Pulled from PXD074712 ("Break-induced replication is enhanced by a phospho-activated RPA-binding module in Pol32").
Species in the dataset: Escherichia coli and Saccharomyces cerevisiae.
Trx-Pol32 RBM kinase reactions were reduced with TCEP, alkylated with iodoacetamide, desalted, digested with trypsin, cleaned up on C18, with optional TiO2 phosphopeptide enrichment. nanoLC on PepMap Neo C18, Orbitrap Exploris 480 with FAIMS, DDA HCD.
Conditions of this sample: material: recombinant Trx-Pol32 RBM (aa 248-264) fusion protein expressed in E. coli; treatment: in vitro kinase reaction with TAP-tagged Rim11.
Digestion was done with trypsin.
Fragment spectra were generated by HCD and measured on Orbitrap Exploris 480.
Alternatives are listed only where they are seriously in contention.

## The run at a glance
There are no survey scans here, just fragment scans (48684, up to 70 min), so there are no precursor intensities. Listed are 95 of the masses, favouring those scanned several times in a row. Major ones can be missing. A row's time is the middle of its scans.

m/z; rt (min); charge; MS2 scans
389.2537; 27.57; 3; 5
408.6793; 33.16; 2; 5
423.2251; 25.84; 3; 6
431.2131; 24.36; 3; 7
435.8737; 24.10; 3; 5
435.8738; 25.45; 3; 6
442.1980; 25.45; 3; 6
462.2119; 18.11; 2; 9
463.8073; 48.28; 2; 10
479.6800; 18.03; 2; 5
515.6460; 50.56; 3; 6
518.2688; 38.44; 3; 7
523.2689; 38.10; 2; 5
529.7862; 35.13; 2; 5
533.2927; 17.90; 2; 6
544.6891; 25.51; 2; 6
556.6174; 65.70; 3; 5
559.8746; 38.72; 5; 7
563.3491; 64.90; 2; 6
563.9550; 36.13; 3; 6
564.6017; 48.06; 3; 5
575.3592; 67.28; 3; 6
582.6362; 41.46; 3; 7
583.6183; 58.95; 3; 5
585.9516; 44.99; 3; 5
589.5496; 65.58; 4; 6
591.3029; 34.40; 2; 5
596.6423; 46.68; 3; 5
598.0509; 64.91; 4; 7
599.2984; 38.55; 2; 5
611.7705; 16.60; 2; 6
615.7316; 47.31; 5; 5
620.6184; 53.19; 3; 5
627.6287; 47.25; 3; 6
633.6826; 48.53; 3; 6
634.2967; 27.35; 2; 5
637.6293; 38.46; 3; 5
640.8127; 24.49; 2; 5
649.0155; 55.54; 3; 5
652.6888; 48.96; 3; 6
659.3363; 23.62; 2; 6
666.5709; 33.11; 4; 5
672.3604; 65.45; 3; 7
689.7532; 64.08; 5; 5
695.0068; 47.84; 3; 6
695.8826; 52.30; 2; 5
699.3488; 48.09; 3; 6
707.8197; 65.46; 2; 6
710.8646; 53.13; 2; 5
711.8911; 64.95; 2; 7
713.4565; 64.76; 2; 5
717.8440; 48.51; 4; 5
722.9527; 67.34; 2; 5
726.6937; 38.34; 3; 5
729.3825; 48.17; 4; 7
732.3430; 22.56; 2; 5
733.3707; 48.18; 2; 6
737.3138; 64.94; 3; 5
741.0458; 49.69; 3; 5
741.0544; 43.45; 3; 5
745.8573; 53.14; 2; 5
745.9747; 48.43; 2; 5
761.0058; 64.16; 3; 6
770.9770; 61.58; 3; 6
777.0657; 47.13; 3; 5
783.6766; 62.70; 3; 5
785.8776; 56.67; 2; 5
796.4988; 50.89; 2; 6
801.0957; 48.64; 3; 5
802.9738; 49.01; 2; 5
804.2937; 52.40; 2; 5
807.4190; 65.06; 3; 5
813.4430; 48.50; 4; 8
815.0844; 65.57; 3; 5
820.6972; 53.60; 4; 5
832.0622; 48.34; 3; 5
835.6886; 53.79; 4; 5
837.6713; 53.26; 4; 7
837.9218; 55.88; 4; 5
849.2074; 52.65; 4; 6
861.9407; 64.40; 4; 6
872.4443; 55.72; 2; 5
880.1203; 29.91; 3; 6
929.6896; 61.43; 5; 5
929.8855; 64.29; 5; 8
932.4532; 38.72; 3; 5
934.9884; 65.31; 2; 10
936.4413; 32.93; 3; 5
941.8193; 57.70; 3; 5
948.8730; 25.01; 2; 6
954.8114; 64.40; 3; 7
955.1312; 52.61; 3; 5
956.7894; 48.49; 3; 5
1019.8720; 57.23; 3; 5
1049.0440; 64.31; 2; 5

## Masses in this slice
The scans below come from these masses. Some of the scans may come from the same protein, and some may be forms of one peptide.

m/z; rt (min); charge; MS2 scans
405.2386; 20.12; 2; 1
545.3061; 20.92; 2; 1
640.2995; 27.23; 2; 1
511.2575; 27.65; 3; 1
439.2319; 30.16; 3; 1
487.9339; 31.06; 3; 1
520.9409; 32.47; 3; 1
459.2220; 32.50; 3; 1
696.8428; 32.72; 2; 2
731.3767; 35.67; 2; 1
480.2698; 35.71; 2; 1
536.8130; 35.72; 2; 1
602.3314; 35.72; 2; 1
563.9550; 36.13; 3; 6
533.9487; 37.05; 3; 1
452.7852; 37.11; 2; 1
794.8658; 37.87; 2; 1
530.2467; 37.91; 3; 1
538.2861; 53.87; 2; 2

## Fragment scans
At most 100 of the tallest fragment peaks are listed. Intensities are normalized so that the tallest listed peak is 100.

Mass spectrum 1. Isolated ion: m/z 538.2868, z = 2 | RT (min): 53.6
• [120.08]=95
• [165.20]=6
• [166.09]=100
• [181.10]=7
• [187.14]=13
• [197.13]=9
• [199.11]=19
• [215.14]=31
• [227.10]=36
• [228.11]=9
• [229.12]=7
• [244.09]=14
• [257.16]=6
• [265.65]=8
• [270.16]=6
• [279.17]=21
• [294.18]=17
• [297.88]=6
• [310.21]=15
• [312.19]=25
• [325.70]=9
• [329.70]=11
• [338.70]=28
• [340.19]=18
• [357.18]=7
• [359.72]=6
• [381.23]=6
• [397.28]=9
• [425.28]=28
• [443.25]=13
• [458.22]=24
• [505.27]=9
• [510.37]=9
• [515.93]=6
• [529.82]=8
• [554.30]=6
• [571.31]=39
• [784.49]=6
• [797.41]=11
Candidate: ITLDQPEIF
Est. probability: 99%
Protein: Phosphoenolpyruvate-dependent phosphotransferase system (ptsP, P37177)
Ion assignments:
* 120.08 = immonium F
* 166.09 = y1
* 187.14 = a2
* 197.13 = b2-H2O
* 199.11 = int PE-CO
* 215.14 = b2
* 227.10 = int PE
* 229.12 = int LD
* 244.09 = int DQ
* 279.17 = y2
* 310.21 = b3-H2O
* 340.19 = int PEI
* 357.18 = int LDQ
* 443.25 = b4
* 458.22 = int TLDQ
* 505.27 = y4
* 571.31 = b5
* 797.41 = b7

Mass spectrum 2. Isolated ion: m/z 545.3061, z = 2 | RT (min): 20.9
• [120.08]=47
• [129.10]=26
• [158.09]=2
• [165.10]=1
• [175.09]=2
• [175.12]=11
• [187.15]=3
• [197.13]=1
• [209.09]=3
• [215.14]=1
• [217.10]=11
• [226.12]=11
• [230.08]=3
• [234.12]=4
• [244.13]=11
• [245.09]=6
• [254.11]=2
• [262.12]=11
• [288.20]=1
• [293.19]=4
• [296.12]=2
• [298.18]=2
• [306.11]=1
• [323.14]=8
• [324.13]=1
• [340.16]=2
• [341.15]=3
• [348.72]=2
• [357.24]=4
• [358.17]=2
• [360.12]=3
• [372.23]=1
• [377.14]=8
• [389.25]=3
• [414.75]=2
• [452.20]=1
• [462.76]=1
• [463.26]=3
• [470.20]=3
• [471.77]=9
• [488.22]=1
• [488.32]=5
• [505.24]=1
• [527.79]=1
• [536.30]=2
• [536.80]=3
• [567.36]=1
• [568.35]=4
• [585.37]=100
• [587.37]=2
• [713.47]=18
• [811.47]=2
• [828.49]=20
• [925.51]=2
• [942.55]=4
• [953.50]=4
Candidate: FNDKPVTLR
Est. probability: 99%
Protein: Phosphoenolpyruvate-dependent phosphotransferase system (ptsP, P37177)
Ion assignments:
* 120.08 = immonium F
* 158.09 = y1-NH3
* 175.12 = y1
* 187.15 = int TL-CO
* 197.13 = int PV
* 215.14 = int TL
* 230.08 = int ND
* 234.12 = a2
* 244.13 = int DK
* 245.09 = b2-NH3
* 262.12 = b2
* 288.20 = y2
* 293.19 = y5^2
* 298.18 = int PVT
* 348.72 = y6-NH3^2
* 357.24 = y6^2
* 358.17 = int NDK
* 360.12 = b3-NH3
* 372.23 = y3-NH3
* 377.14 = b3
* 389.25 = y3
* 414.75 = y7^2
* 462.76 = y8-H2O^2
* 463.26 = y8-NH3^2
* 471.77 = y8^2
* 488.32 = y4
* 505.24 = b4
* 536.30 = p-H2O^2
* 536.80 = p-NH3^2
* 567.36 = y5-H2O
* 568.35 = y5-NH3
* 585.37 = y5
* 713.47 = y6
* 811.47 = y7-NH3
* 828.49 = y7
* 925.51 = y8-NH3

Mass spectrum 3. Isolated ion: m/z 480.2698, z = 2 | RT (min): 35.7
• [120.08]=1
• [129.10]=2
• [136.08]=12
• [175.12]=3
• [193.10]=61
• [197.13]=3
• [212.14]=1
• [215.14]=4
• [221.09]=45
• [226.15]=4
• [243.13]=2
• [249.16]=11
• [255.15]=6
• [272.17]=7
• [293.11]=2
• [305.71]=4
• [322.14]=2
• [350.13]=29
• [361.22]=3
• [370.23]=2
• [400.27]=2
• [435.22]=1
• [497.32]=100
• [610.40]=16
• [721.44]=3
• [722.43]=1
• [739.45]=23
Candidate: GYEIPKPR
Est. probability: 99%
Protein: Phosphoenolpyruvate-dependent phosphotransferase system (ptsP, P37177)
Ion assignments:
* 136.08 = immonium Y
* 175.12 = y1
* 193.10 = a2
* 215.14 = int EI-CO
* 221.09 = b2
* 226.15 = int PK
* 243.13 = int EI
* 249.16 = y4^2
* 255.15 = y2-NH3
* 272.17 = y2
* 293.11 = int YE
* 305.71 = y5^2
* 322.14 = a3
* 350.13 = b3
* 361.22 = y6-H2O^2
* 370.23 = y6^2
* 400.27 = y3
* 497.32 = y4
* 610.40 = y5
* 721.44 = y6-H2O
* 739.45 = y6

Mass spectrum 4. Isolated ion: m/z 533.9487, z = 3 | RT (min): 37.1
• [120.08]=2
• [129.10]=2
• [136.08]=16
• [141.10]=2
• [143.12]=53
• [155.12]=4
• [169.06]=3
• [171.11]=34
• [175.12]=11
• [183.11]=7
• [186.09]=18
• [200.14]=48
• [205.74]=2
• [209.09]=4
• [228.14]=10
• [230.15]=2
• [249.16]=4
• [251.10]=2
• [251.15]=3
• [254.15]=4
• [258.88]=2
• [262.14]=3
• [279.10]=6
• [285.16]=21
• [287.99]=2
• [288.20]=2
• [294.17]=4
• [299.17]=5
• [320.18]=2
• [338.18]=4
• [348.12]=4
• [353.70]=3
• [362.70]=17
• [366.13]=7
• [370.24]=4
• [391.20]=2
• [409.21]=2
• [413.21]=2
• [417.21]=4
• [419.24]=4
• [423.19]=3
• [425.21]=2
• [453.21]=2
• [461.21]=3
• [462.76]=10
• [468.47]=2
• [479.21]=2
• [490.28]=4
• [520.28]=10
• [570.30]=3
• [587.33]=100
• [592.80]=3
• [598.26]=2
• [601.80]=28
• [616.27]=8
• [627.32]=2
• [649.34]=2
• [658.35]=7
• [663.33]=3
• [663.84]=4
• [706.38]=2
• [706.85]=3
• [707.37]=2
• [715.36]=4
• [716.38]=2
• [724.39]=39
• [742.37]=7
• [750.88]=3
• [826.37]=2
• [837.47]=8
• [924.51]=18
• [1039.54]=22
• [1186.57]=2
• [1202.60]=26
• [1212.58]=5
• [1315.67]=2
Candidate: VANIYDSLHPAMLR
Est. probability: 99%
Protein: Phosphoenolpyruvate-dependent phosphotransferase system (ptsP, P37177)
Ion assignments:
* 136.08 = immonium Y
* 143.12 = a2
* 171.11 = b2
* 175.12 = y1
* 186.09 = int AN
* 200.14 = int NI-CO
* 228.14 = int NI
* 251.10 = int YD-CO
* 251.15 = int LH
* 279.10 = int YD
* 285.16 = b3
* 288.20 = y2
* 294.17 = y5^2
* 299.17 = int ANI
* 338.18 = int SLH
* 348.12 = int YDS-H2O
* 362.70 = y6^2
* 366.13 = int YDS
* 391.20 = int NIY
* 419.24 = y3
* 453.21 = int DSLH
* 462.76 = y8^2
* 479.21 = int IYDS
* 490.28 = y4
* 520.28 = y9^2
* 570.30 = y5-NH3
* 587.33 = y5
* 592.80 = y10-H2O^2
* 601.80 = y10^2
* 649.34 = y11-H2O^2
* 658.35 = y11^2
* 706.85 = y12-NH3^2
* 707.37 = y6-NH3
* 715.36 = y12^2
* 724.39 = y6
* 742.37 = y13-NH3^2
* 750.88 = y13^2
* 837.47 = y7
* 924.51 = y8
* 1039.54 = y9
* 1202.60 = y10
* 1315.67 = y11

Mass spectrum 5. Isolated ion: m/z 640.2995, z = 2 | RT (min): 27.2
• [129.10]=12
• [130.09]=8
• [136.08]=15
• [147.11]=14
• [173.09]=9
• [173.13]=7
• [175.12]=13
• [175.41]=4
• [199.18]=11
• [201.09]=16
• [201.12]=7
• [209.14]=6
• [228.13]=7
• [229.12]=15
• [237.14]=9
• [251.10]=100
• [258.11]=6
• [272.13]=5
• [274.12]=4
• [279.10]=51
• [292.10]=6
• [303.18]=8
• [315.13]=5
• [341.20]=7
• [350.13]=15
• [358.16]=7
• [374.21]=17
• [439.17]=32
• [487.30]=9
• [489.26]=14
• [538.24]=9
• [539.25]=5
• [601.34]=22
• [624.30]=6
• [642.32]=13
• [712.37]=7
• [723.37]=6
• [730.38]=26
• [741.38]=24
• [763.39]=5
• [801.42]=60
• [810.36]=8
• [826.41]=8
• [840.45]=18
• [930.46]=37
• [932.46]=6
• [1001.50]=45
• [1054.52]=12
Candidate: DYAEAENLAQR
Est. probability: 99%
Protein: Phosphoenolpyruvate-dependent phosphotransferase system (ptsP, P37177)
Ion assignments:
* 136.08 = immonium Y
* 173.09 = int AE-CO
* 175.12 = y1
* 201.09 = int AE
* 228.13 = int NL
* 251.10 = a2
* 272.13 = int AEA
* 279.10 = b2
* 303.18 = y2
* 350.13 = b3
* 374.21 = y3
* 487.30 = y4
* 601.34 = y5
* 712.37 = y6-H2O
* 730.38 = y6
* 801.42 = y7
* 930.46 = y8
* 1001.50 = y9

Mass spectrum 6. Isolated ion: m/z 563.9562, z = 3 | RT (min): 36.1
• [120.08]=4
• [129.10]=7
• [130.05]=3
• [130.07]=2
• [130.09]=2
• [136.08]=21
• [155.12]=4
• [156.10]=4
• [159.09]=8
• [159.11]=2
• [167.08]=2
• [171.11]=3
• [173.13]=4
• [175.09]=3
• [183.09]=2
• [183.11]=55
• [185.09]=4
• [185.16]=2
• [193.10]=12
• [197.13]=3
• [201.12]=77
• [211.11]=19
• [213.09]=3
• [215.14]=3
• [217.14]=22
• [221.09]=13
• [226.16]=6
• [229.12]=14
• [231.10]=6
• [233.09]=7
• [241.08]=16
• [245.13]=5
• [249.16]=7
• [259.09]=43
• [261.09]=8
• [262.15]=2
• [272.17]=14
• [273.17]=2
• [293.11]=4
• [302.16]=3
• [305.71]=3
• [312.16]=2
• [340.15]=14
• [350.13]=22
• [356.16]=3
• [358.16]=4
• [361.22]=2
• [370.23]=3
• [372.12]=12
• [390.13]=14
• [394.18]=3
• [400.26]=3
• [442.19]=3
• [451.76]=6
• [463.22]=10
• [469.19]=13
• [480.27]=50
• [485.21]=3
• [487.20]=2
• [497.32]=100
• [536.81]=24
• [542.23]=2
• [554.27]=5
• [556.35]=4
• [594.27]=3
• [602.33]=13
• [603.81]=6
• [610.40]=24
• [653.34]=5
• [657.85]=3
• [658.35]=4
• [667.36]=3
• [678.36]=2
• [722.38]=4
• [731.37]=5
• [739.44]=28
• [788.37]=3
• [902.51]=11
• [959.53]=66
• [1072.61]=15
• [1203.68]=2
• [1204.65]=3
Against scan 3, this peptide measures about 730.32 Da heavier. Shared peaks include that scan's y2, y3, y4, y4^2, y5, y5^2, y6 and y6^2.
Candidate: EVEEMIGYEIPKPR
Est. probability: 99%
Protein: Phosphoenolpyruvate-dependent phosphotransferase system (ptsP, P37177)
Ion assignments:
* 136.08 = immonium Y
* 171.11 = int IG
* 193.10 = int GY-CO
* 201.12 = a2
* 211.11 = b2-H2O
* 217.14 = int MI-CO
* 221.09 = int GY
* 226.16 = int PK
* 229.12 = b2
* 231.10 = int EE-CO
* 233.09 = int EM-CO
* 241.08 = int EE-H2O
* 245.13 = int MI
* 249.16 = y4^2
* 259.09 = int EE
* 261.09 = int EM
* 272.17 = y2
* 293.11 = int YE
* 305.71 = y5^2
* 340.15 = b3-H2O
* 350.13 = int GYE
* 358.16 = b3
* 361.22 = y6-H2O^2
* 370.23 = y6^2
* 372.12 = int EEM-H2O
* 390.13 = int EEM
* 400.26 = y3
* 451.76 = y7^2
* 463.22 = int IGYE
* 469.19 = b4-H2O
* 480.27 = y8^2
* 487.20 = b4
* 497.32 = y4
* 536.81 = y9^2
* 602.33 = y10^2
* 610.40 = y5
* 657.85 = y11-H2O^2
* 658.35 = y11-H2O^2 isotope
* 731.37 = y12^2
* 739.44 = y6
* 902.51 = y7
* 959.53 = y8
* 1072.61 = y9

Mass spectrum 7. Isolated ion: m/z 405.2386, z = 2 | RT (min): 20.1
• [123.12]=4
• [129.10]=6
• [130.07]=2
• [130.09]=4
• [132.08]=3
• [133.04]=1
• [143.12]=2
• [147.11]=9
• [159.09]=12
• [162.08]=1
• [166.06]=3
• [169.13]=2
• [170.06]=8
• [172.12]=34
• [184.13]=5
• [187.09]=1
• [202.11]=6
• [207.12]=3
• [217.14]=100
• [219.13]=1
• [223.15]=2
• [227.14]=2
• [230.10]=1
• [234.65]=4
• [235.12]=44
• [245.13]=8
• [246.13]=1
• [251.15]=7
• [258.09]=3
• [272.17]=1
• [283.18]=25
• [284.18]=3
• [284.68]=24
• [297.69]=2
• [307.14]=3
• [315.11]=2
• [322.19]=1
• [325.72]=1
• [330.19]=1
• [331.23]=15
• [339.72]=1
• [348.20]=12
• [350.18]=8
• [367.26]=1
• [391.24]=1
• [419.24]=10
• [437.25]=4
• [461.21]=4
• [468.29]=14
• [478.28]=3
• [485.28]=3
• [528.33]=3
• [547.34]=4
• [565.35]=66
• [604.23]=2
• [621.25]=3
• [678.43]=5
Candidate: MLPHLAK
Est. probability: 98%
Protein: Phosphoenolpyruvate-dependent phosphotransferase system (ptsP, P37177)
Ion assignments:
* 129.10 = y1-H2O
* 130.09 = y1-NH3
* 147.11 = y1
* 207.12 = int PH-CO
* 217.14 = a2
* 223.15 = int HL-CO
* 234.65 = y4^2
* 235.12 = int PH
* 251.15 = int HL
* 283.18 = y5^2
* 322.19 = int HLA
* 331.23 = y3
* 339.72 = y6^2
* 348.20 = int LPH
* 419.24 = int PHLA
* 468.29 = y4
* 565.35 = y5
* 678.43 = y6

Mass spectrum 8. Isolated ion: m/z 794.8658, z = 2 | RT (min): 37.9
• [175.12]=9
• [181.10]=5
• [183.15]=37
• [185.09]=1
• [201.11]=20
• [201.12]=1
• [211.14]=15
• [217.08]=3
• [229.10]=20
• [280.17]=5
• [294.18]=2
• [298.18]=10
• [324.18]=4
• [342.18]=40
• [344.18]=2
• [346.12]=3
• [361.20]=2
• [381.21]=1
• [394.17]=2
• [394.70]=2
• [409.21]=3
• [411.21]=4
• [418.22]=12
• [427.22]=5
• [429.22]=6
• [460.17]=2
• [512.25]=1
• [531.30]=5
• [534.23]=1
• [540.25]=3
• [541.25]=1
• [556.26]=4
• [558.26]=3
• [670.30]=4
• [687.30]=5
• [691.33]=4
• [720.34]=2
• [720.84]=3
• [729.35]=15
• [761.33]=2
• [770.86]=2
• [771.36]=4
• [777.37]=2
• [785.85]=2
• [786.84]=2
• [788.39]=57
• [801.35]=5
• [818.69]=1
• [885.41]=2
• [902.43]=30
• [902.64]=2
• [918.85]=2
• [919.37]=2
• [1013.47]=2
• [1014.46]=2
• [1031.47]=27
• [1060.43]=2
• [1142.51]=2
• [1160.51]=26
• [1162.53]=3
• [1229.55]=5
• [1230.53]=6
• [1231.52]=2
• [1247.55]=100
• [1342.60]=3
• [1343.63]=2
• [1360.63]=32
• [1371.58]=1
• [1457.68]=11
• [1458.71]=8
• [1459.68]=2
Candidate: MPISEENPC(+57.02)LGWR
Est. probability: 99%
Protein: Phosphoenolpyruvate-dependent phosphotransferase system (ptsP, P37177)
Ion assignments:
* 175.12 = y1
* 183.15 = int PI-CO
* 201.11 = a2
* 201.12 = int IS
* 211.14 = int PI
* 217.08 = int SE
* 229.10 = b2
* 280.17 = int PIS-H2O
* 298.18 = int PIS
* 324.18 = b3-H2O
* 342.18 = b3
* 346.12 = int SEE
* 361.20 = y2
* 394.70 = y6^2
* 411.21 = b4-H2O
* 418.22 = y3
* 427.22 = int PISE
* 429.22 = b4
* 460.17 = int SEEN
* 531.30 = y4
* 540.25 = b5-H2O
* 556.26 = int PISEE
* 558.26 = b5
* 670.30 = int PISEEN
* 687.30 = b6
* 691.33 = y5
* 720.34 = y12-H2O^2
* 720.84 = y12-NH3^2
* 729.35 = y12^2
* 771.36 = y6-NH3
* 785.85 = p-H2O^2
* 788.39 = y6
* 801.35 = b7
* 885.41 = y7-NH3
* 902.43 = y7
* 1013.47 = y8-H2O
* 1031.47 = y8
* 1142.51 = y9-H2O
* 1160.51 = y9
* 1229.55 = y10-H2O
* 1230.53 = y10-NH3
* 1247.55 = y10
* 1360.63 = y11
* 1457.68 = y12

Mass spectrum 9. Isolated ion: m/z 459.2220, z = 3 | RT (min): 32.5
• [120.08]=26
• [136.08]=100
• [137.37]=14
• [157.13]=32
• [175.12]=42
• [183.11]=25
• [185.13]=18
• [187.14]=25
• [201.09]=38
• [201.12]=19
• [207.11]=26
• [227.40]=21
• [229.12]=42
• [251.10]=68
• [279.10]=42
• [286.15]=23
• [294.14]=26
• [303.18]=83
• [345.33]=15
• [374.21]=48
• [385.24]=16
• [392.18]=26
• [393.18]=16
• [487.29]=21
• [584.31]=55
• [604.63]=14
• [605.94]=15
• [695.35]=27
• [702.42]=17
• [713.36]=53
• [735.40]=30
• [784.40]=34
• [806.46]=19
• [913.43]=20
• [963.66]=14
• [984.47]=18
Relative to scan 5, the neutral mass is about 96.06 Da heavier. Recurring here: that scan's y1, y2, y3 and y4.
Candidate: IDYAEAEN(-17.03)LAQR
Est. probability: 75%
Not ruled out: something unlisted (confidence 25%)
Protein: Phosphoenolpyruvate-dependent phosphotransferase system (ptsP, P37177), if the peptide is right
Ion assignments:
* 136.08 = immonium Y
* 157.13 = int LA-CO
* 175.12 = y1
* 185.13 = int LA
* 201.09 = int AE
* 201.12 = a2
* 229.12 = b2
* 251.10 = int DY-CO
* 279.10 = int DY
* 286.15 = y2-NH3
* 303.18 = y2
* 374.21 = y3
* 392.18 = b3
* 487.29 = y4
* 584.31 = y5
* 695.35 = y6-H2O
* 713.36 = y6
* 784.40 = y7
* 913.43 = y8
* 984.47 = y9

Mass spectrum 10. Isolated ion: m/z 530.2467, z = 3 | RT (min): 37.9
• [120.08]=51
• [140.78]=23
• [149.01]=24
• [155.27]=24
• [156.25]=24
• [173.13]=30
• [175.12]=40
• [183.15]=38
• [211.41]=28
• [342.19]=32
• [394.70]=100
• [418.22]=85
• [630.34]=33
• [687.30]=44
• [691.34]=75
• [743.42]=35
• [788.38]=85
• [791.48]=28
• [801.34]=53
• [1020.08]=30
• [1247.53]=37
Same neutral mass as scan 8, in a different charge state and at about the same time. Shared peaks include scan 8's b6, b7, y1, y3, y5, y6, y6^2 and y10.
Candidate: MPISEENPC(+57.02)LGWR
Est. probability: 98%
Protein: Phosphoenolpyruvate-dependent phosphotransferase system (ptsP, P37177)
Ion assignments:
* 175.12 = y1
* 342.19 = b3
* 394.70 = y6^2
* 418.22 = y3
* 687.30 = b6
* 691.34 = y5
* 788.38 = y6
* 801.34 = b7
* 1247.53 = y10

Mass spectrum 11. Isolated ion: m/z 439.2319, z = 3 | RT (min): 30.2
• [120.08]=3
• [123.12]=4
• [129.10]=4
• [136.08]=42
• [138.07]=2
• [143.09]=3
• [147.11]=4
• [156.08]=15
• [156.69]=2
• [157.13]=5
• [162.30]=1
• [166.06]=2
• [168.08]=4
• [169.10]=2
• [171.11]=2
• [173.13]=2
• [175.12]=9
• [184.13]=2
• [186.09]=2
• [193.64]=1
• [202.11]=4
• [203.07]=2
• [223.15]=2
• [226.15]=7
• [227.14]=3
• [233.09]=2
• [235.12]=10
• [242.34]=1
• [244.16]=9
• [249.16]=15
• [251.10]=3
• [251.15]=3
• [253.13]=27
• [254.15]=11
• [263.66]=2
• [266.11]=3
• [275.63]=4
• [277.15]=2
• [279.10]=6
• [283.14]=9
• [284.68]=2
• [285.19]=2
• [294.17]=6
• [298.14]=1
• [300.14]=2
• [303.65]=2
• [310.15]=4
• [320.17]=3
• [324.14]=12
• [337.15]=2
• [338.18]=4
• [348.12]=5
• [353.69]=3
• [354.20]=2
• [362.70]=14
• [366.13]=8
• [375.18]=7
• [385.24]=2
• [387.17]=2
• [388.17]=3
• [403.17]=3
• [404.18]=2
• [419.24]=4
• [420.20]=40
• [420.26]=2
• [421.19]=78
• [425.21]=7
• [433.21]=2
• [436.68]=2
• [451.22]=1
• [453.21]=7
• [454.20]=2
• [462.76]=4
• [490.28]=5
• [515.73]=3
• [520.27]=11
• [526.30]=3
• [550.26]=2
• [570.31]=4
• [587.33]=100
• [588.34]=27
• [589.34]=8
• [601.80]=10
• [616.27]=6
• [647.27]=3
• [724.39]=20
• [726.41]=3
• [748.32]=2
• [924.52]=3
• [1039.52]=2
Relative to scan 4, this peptide measures about 284.15 Da lighter. Shared peaks include that scan's y5^2, y6, y6^2, y8, y8^2, y9, y9^2 and y10^2.
Candidate: IYDSLHPAMLR
Est. probability: 99%
Protein: Phosphoenolpyruvate-dependent phosphotransferase system (ptsP, P37177)
Ion assignments:
* 136.08 = immonium Y
* 175.12 = y1
* 249.16 = a2
* 277.15 = b2
* 294.17 = y5^2
* 300.14 = int PAM
* 338.18 = int SLH
* 348.12 = int YDS-H2O
* 362.70 = y6^2
* 366.13 = int YDS
* 419.24 = y3
* 453.21 = int DSLH
* 462.76 = y8^2
* 490.28 = y4
* 520.27 = y9^2
* 570.31 = y5-NH3
* 587.33 = y5
* 601.80 = y10^2
* 724.39 = y6
* 924.52 = y8
* 1039.52 = y9

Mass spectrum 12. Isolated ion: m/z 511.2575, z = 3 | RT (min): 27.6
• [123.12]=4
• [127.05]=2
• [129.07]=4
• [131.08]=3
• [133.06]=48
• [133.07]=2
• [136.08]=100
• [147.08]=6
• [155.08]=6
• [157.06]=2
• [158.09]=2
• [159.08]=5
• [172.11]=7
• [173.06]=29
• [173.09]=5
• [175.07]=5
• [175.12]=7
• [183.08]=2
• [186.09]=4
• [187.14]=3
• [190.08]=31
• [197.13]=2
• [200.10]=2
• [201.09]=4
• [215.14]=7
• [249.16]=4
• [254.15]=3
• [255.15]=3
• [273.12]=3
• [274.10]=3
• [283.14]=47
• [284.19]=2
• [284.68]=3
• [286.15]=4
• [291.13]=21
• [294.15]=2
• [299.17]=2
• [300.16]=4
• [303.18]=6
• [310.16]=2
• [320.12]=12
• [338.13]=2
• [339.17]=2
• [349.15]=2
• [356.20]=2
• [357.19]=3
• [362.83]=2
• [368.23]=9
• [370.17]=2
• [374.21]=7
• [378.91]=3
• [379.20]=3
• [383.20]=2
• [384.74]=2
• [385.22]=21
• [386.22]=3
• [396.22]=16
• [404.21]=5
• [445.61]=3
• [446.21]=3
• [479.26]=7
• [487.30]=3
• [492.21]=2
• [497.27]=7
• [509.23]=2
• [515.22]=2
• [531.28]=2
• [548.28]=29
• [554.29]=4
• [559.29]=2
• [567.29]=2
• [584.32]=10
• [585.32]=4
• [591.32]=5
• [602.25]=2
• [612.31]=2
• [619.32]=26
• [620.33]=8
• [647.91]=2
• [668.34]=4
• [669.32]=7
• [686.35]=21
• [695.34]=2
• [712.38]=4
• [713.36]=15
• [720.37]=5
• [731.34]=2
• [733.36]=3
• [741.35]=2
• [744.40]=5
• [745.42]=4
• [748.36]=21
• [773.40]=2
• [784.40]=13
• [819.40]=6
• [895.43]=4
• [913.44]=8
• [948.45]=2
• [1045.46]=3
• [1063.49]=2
Against scan 5, this peptide measures about 252.17 Da heavier. Recurring here: scan 5's y1, y2, y3 and y4.
Candidate: RIDYAEAEN(-17.03)LAQR
Est. probability: 90%
Protein: Phosphoenolpyruvate-dependent phosphotransferase system (ptsP, P37177)
Ion assignments:
* 136.08 = immonium Y
* 158.09 = y1-NH3
* 175.12 = y1
* 286.15 = y2-NH3
* 303.18 = y2
* 310.16 = b5^2
* 356.20 = y3-H2O
* 357.19 = y3-NH3
* 374.21 = y3
* 385.22 = b3
* 487.30 = y4
* 548.28 = b4
* 567.29 = y5-NH3
* 591.32 = a5
* 619.32 = b5
* 695.34 = y6-H2O
* 713.36 = y6
* 720.37 = a6
* 748.36 = b6
* 784.40 = y7
* 819.40 = b7
* 895.43 = y8-H2O
* 913.44 = y8
* 948.45 = b8
* 1045.46 = b9

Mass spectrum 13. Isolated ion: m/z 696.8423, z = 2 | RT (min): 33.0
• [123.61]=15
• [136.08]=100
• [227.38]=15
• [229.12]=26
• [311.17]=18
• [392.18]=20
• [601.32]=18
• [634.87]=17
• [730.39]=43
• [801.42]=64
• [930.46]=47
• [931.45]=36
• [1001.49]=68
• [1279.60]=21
Against scan 5, this peptide measures about 113.09 Da heavier. The peaks in common include scan 5's y6, y7, y8 and y9. Moved by the same mass: scan 5's b2 to 392.18 (b3 here).
Candidate: IDYAEAENLAQR
Est. probability: 99%
Protein: Phosphoenolpyruvate-dependent phosphotransferase system (ptsP, P37177)
Ion assignments:
* 136.08 = immonium Y
* 229.12 = b2
* 392.18 = b3
* 730.39 = y6
* 801.42 = y7
* 930.46 = y8
* 1001.49 = y9
* 1279.60 = y11

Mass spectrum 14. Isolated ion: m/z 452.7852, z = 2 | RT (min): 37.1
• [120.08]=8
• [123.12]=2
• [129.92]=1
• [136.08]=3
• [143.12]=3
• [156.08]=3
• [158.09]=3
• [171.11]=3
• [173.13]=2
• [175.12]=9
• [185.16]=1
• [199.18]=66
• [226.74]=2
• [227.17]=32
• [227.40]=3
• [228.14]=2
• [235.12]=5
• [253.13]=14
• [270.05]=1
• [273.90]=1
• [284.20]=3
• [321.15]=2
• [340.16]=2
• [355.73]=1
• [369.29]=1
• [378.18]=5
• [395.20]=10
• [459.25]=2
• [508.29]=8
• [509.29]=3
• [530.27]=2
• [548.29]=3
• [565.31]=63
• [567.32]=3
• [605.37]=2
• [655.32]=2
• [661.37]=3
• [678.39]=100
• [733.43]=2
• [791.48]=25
Candidate: ILIGLGYR
Est. probability: 99%
Protein: Phosphoenolpyruvate-dependent phosphotransferase system (ptsP, P37177)
Ion assignments:
* 136.08 = immonium Y
* 143.12 = int IG-CO
* 158.09 = y1-NH3
* 171.11 = int IG
* 175.12 = y1
* 199.18 = a2
* 227.17 = b2
* 228.14 = int GLG
* 284.20 = int LIG
* 321.15 = y2-NH3
* 378.18 = y3-NH3
* 395.20 = y3
* 508.29 = y4
* 548.29 = y5-NH3
* 565.31 = y5
* 661.37 = y6-NH3
* 678.39 = y6
* 791.48 = y7

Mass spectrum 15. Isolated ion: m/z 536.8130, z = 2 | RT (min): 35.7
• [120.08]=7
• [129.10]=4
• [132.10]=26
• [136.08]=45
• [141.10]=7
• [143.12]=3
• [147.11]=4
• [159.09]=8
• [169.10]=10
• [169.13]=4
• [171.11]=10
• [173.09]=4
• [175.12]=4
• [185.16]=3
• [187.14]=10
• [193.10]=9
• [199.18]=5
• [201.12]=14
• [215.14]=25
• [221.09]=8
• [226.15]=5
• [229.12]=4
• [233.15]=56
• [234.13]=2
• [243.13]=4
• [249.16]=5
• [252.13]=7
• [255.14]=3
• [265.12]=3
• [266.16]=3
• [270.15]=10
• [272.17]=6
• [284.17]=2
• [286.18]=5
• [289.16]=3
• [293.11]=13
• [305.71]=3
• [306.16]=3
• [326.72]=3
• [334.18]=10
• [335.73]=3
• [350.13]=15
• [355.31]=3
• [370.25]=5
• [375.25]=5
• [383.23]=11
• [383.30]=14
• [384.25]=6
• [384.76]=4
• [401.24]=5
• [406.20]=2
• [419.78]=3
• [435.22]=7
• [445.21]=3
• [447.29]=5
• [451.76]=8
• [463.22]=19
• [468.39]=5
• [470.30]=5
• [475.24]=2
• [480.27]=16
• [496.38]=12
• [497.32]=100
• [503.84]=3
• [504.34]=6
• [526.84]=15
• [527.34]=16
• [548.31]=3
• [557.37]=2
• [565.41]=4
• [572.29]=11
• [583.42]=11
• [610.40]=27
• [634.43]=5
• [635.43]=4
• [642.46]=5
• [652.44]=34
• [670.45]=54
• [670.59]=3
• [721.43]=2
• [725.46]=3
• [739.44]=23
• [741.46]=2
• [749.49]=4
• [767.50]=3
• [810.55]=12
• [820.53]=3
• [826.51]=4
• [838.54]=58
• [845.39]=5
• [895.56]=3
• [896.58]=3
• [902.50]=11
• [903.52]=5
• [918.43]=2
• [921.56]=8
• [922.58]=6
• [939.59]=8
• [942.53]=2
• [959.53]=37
Relative to scan 3, this peptide measures about 113.09 Da heavier. The peaks in common include that scan's y1, y2, y4, y4^2, y5, y5^2 and y6. Shifted by that mass: scan 3's b2 to 334.18 (b3 here), b3 to 463.22 (b4 here).
Candidate: IGYEIPKPR
Est. probability: 99%
Protein: Phosphoenolpyruvate-dependent phosphotransferase system (ptsP, P37177)
Ion assignments:
* 136.08 = immonium Y
* 143.12 = a2
* 171.11 = b2
* 175.12 = y1
* 249.16 = y4^2
* 255.14 = y2-NH3
* 272.17 = y2
* 305.71 = y5^2
* 334.18 = b3
* 350.13 = int GYE
* 406.20 = int YEI
* 435.22 = a4
* 445.21 = b4-H2O
* 451.76 = y7^2
* 463.22 = b4
* 480.27 = y8^2
* 497.32 = y4
* 610.40 = y5
* 721.43 = y6-H2O
* 739.44 = y6
* 902.50 = y7
* 959.53 = y8

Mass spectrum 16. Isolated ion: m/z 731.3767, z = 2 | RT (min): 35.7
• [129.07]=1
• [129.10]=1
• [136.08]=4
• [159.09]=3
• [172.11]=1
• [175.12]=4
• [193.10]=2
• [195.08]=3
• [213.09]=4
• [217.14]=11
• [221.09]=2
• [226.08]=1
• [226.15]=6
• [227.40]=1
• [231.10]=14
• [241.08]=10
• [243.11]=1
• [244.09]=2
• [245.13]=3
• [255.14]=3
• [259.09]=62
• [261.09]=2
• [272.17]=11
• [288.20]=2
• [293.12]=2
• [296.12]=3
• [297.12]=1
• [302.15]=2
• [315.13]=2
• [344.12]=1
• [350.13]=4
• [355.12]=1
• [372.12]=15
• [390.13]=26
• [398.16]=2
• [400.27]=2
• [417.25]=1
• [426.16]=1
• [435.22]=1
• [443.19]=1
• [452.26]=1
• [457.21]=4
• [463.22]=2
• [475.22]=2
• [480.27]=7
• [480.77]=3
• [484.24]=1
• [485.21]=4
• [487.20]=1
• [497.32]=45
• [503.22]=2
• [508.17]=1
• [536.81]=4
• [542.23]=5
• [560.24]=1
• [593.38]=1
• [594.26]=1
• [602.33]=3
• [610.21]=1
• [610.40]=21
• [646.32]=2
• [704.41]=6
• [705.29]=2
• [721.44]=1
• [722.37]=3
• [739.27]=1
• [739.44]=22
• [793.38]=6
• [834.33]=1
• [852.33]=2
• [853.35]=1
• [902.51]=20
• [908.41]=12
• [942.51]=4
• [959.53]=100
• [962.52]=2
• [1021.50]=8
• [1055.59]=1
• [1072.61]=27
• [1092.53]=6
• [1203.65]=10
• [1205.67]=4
Compared with scan 6, the neutral mass is about 228.11 Da lighter. Recurring here: scan 6's y5, y6, y7, y8, y8^2, y9, y9^2 and y10^2. Moved by the same mass: that scan's b4 to 259.09 (b2 here).
Candidate: EEMIGYEIPKPR
Est. probability: 99%
Protein: Phosphoenolpyruvate-dependent phosphotransferase system (ptsP, P37177)
Ion assignments:
* 136.08 = immonium Y
* 175.12 = y1
* 193.10 = int GY-CO
* 217.14 = int MI-CO
* 221.09 = int GY
* 226.15 = int PK
* 231.10 = a2
* 241.08 = b2-H2O
* 245.13 = int MI
* 255.14 = y2-NH3
* 259.09 = b2
* 261.09 = int EM
* 272.17 = y2
* 302.15 = int MIG
* 350.13 = int GYE
* 372.12 = b3-H2O
* 390.13 = b3
* 400.27 = y3
* 463.22 = int IGYE
* 475.22 = a4
* 480.27 = y8^2
* 485.21 = b4-H2O
* 497.32 = y4
* 503.22 = b4
* 536.81 = y9^2
* 542.23 = b5-H2O
* 560.24 = b5
* 602.33 = y10^2
* 610.40 = y5
* 705.29 = b6-H2O
* 721.44 = y6-H2O
* 722.37 = p-H2O^2
* 739.44 = y6
* 834.33 = b7-H2O
* 902.51 = y7
* 942.51 = y8-NH3
* 959.53 = y8
* 1055.59 = y9-NH3
* 1072.61 = y9
* 1203.65 = y10

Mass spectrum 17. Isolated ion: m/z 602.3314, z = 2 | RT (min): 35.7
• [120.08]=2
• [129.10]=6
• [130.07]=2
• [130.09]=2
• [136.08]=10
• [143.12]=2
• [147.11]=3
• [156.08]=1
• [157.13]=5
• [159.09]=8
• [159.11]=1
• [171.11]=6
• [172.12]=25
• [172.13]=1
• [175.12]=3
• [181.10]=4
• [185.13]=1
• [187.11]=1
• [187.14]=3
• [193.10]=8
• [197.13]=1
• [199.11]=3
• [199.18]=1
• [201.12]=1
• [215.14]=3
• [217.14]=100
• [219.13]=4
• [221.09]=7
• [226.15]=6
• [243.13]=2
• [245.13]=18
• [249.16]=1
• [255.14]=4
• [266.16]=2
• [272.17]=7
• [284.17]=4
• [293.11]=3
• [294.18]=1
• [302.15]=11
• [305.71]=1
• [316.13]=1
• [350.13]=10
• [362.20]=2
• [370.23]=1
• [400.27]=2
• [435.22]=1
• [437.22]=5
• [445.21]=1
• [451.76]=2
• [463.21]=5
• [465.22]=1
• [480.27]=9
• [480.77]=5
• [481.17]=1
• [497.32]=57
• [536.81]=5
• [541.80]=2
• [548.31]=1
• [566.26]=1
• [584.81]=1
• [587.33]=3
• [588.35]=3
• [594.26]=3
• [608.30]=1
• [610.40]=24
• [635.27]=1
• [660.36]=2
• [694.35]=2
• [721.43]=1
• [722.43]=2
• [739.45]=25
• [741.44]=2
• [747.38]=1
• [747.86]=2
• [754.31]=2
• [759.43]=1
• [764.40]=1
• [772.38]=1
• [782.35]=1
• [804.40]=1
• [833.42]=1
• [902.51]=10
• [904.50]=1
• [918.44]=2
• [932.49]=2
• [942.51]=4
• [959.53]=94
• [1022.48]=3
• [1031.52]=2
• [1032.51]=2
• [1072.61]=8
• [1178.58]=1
Against scan 15, this peptide measures about 131.04 Da heavier. Shared peaks include scan 15's y4, y5, y5^2, y6, y7, y7^2, y8 and y8^2. Shifted by that mass: that scan's b2 to 302.15 (b3 here), b3 to 465.22 (b4 here), b4 to 594.26 (b5 here).
Candidate: MIGYEIPKPR
Est. probability: 99%
Protein: Phosphoenolpyruvate-dependent phosphotransferase system (ptsP, P37177)
Ion assignments:
* 136.08 = immonium Y
* 143.12 = int IG-CO
* 171.11 = int IG
* 175.12 = y1
* 193.10 = int GY-CO
* 215.14 = int EI-CO
* 217.14 = a2
* 221.09 = int GY
* 226.15 = int PK
* 243.13 = int EI
* 245.13 = b2
* 255.14 = y2-NH3
* 272.17 = y2
* 293.11 = int YE
* 302.15 = b3
* 305.71 = y5^2
* 350.13 = int GYE
* 370.23 = y6^2
* 400.27 = y3
* 437.22 = a4
* 451.76 = y7^2
* 465.22 = b4
* 480.27 = y8^2
* 497.32 = y4
* 536.81 = y9^2
* 594.26 = b5
* 610.40 = y5
* 722.43 = y6-NH3
* 739.45 = y6
* 804.40 = b7
* 902.51 = y7
* 904.50 = a8
* 932.49 = b8
* 942.51 = y8-NH3
* 959.53 = y8
* 1072.61 = y9

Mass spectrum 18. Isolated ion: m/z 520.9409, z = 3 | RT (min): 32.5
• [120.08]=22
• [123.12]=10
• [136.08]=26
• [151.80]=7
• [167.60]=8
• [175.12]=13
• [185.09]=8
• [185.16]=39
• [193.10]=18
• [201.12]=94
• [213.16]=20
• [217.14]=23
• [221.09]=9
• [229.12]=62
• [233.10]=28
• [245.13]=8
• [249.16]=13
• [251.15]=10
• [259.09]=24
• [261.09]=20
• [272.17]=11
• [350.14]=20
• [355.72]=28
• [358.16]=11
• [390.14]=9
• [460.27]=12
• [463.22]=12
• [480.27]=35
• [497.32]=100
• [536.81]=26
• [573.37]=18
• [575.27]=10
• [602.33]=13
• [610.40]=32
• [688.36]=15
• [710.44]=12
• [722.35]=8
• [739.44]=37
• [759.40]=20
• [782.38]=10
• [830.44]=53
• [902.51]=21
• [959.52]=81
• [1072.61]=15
Against scan 16, this peptide measures about 99.06 Da heavier. Recurring here: scan 16's y5, y6, y7, y8, y8^2, y9, y9^2 and y10^2. Shifted by that mass: that scan's b2 to 358.16 (b3 here).
Candidate: VEEMIGYEIPKPR
Est. probability: 99%
Protein: Phosphoenolpyruvate-dependent phosphotransferase system (ptsP, P37177)
Ion assignments:
* 136.08 = immonium Y
* 175.12 = y1
* 193.10 = int GY-CO
* 201.12 = a2
* 221.09 = int GY
* 229.12 = b2
* 233.10 = int EM-CO
* 249.16 = y4^2
* 259.09 = int EE
* 261.09 = int EM
* 272.17 = y2
* 350.14 = int GYE
* 358.16 = b3
* 390.14 = int EEM
* 463.22 = int IGYE
* 480.27 = y8^2
* 497.32 = y4
* 536.81 = y9^2
* 602.33 = y10^2
* 610.40 = y5
* 739.44 = y6
* 902.51 = y7
* 959.52 = y8
* 1072.61 = y9

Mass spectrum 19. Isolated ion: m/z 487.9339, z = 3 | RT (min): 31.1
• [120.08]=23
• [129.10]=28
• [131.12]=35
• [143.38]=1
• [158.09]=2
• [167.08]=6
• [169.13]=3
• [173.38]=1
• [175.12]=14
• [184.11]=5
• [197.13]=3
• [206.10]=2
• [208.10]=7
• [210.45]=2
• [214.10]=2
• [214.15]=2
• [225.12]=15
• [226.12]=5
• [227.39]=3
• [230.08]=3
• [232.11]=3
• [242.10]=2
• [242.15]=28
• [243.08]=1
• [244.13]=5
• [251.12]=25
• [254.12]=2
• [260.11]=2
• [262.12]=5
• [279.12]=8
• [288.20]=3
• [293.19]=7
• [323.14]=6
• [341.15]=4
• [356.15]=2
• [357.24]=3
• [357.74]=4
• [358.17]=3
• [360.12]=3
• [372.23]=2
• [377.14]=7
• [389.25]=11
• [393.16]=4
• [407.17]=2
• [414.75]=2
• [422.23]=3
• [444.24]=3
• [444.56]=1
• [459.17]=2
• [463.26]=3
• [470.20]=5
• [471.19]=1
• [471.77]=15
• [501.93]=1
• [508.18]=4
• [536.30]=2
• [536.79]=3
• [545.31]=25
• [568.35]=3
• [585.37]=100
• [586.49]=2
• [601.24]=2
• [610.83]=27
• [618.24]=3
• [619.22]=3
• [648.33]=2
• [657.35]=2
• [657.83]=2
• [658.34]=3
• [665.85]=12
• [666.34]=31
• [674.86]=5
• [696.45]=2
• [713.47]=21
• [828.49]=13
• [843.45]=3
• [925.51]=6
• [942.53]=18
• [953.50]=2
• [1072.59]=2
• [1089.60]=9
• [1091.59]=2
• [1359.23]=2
Relative to scan 2, the neutral mass is about 372.18 Da heavier. The peaks in common include that scan's y3, y5, y5^2, y6, y6^2, y7, y7^2 and y8^2.
Candidate: LQMFNDKPVTLR
Est. probability: 99%
Protein: Phosphoenolpyruvate-dependent phosphotransferase system (ptsP, P37177)
Ion assignments:
* 120.08 = immonium F
* 158.09 = y1-NH3
* 169.13 = int PV-CO
* 175.12 = y1
* 197.13 = int PV
* 214.15 = a2
* 225.12 = b2-NH3
* 230.08 = int ND
* 232.11 = int QM-CO
* 242.15 = b2
* 244.13 = int DK
* 251.12 = int MF-CO
* 260.11 = int QM
* 262.12 = int FN
* 279.12 = int MF
* 288.20 = y2
* 293.19 = y5^2
* 357.24 = y6^2
* 358.17 = int NDK
* 372.23 = y3-NH3
* 377.14 = int FND
* 389.25 = y3
* 393.16 = int MFN
* 407.17 = int QMF
* 414.75 = y7^2
* 463.26 = y8-NH3^2
* 471.77 = y8^2
* 508.18 = int MFND
* 536.30 = y9-H2O^2
* 536.79 = y9-NH3^2
* 545.31 = y9^2
* 568.35 = y5-NH3
* 585.37 = y5
* 610.83 = y10^2
* 665.85 = y11-H2O^2
* 666.34 = y11-NH3^2
* 674.86 = y11^2
* 713.47 = y6
* 828.49 = y7
* 925.51 = y8-NH3
* 942.53 = y8
* 1072.59 = y9-NH3
* 1089.60 = y9

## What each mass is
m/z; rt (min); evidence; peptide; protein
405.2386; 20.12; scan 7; MLPHLAK; ptsP
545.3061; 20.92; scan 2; FNDKPVTLR; ptsP
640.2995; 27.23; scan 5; DYAEAENLAQR; ptsP
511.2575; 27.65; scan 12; RIDYAEAEN(-17.03)LAQR; ptsP
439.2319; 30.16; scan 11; IYDSLHPAMLR; ptsP
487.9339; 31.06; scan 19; LQMFNDKPVTLR; ptsP
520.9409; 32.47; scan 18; VEEMIGYEIPKPR; ptsP
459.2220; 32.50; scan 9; IDYAEAEN(-17.03)LAQR (uncertain); ptsP, if the peptide is right
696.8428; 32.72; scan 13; IDYAEAENLAQR; ptsP
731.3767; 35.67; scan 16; EEMIGYEIPKPR; ptsP
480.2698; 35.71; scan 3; GYEIPKPR; ptsP
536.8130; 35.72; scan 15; IGYEIPKPR; ptsP
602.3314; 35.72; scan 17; MIGYEIPKPR; ptsP
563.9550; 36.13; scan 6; EVEEMIGYEIPKPR; ptsP
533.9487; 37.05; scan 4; VANIYDSLHPAMLR; ptsP
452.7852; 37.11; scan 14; ILIGLGYR; ptsP
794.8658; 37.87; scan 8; MPISEENPC(+57.02)LGWR; ptsP
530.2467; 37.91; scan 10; MPISEENPC(+57.02)LGWR; ptsP
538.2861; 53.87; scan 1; ITLDQPEIF; ptsP

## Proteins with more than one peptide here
- Scans 1, 2, 3, 4, 5, 6, 7, 8, 10, 11, 12, 13, 14, 15, 16, 17, 18 and 19: 17 peptides of Phosphoenolpyruvate-dependent phosphotransferase system (ptsP, P37177). These scans cover residues 487-498, 511-523, 527-535, 578-591, 604-610, 636-649, 680-687 and 705-717 of its 748 residues. Scan 9 may belong here too.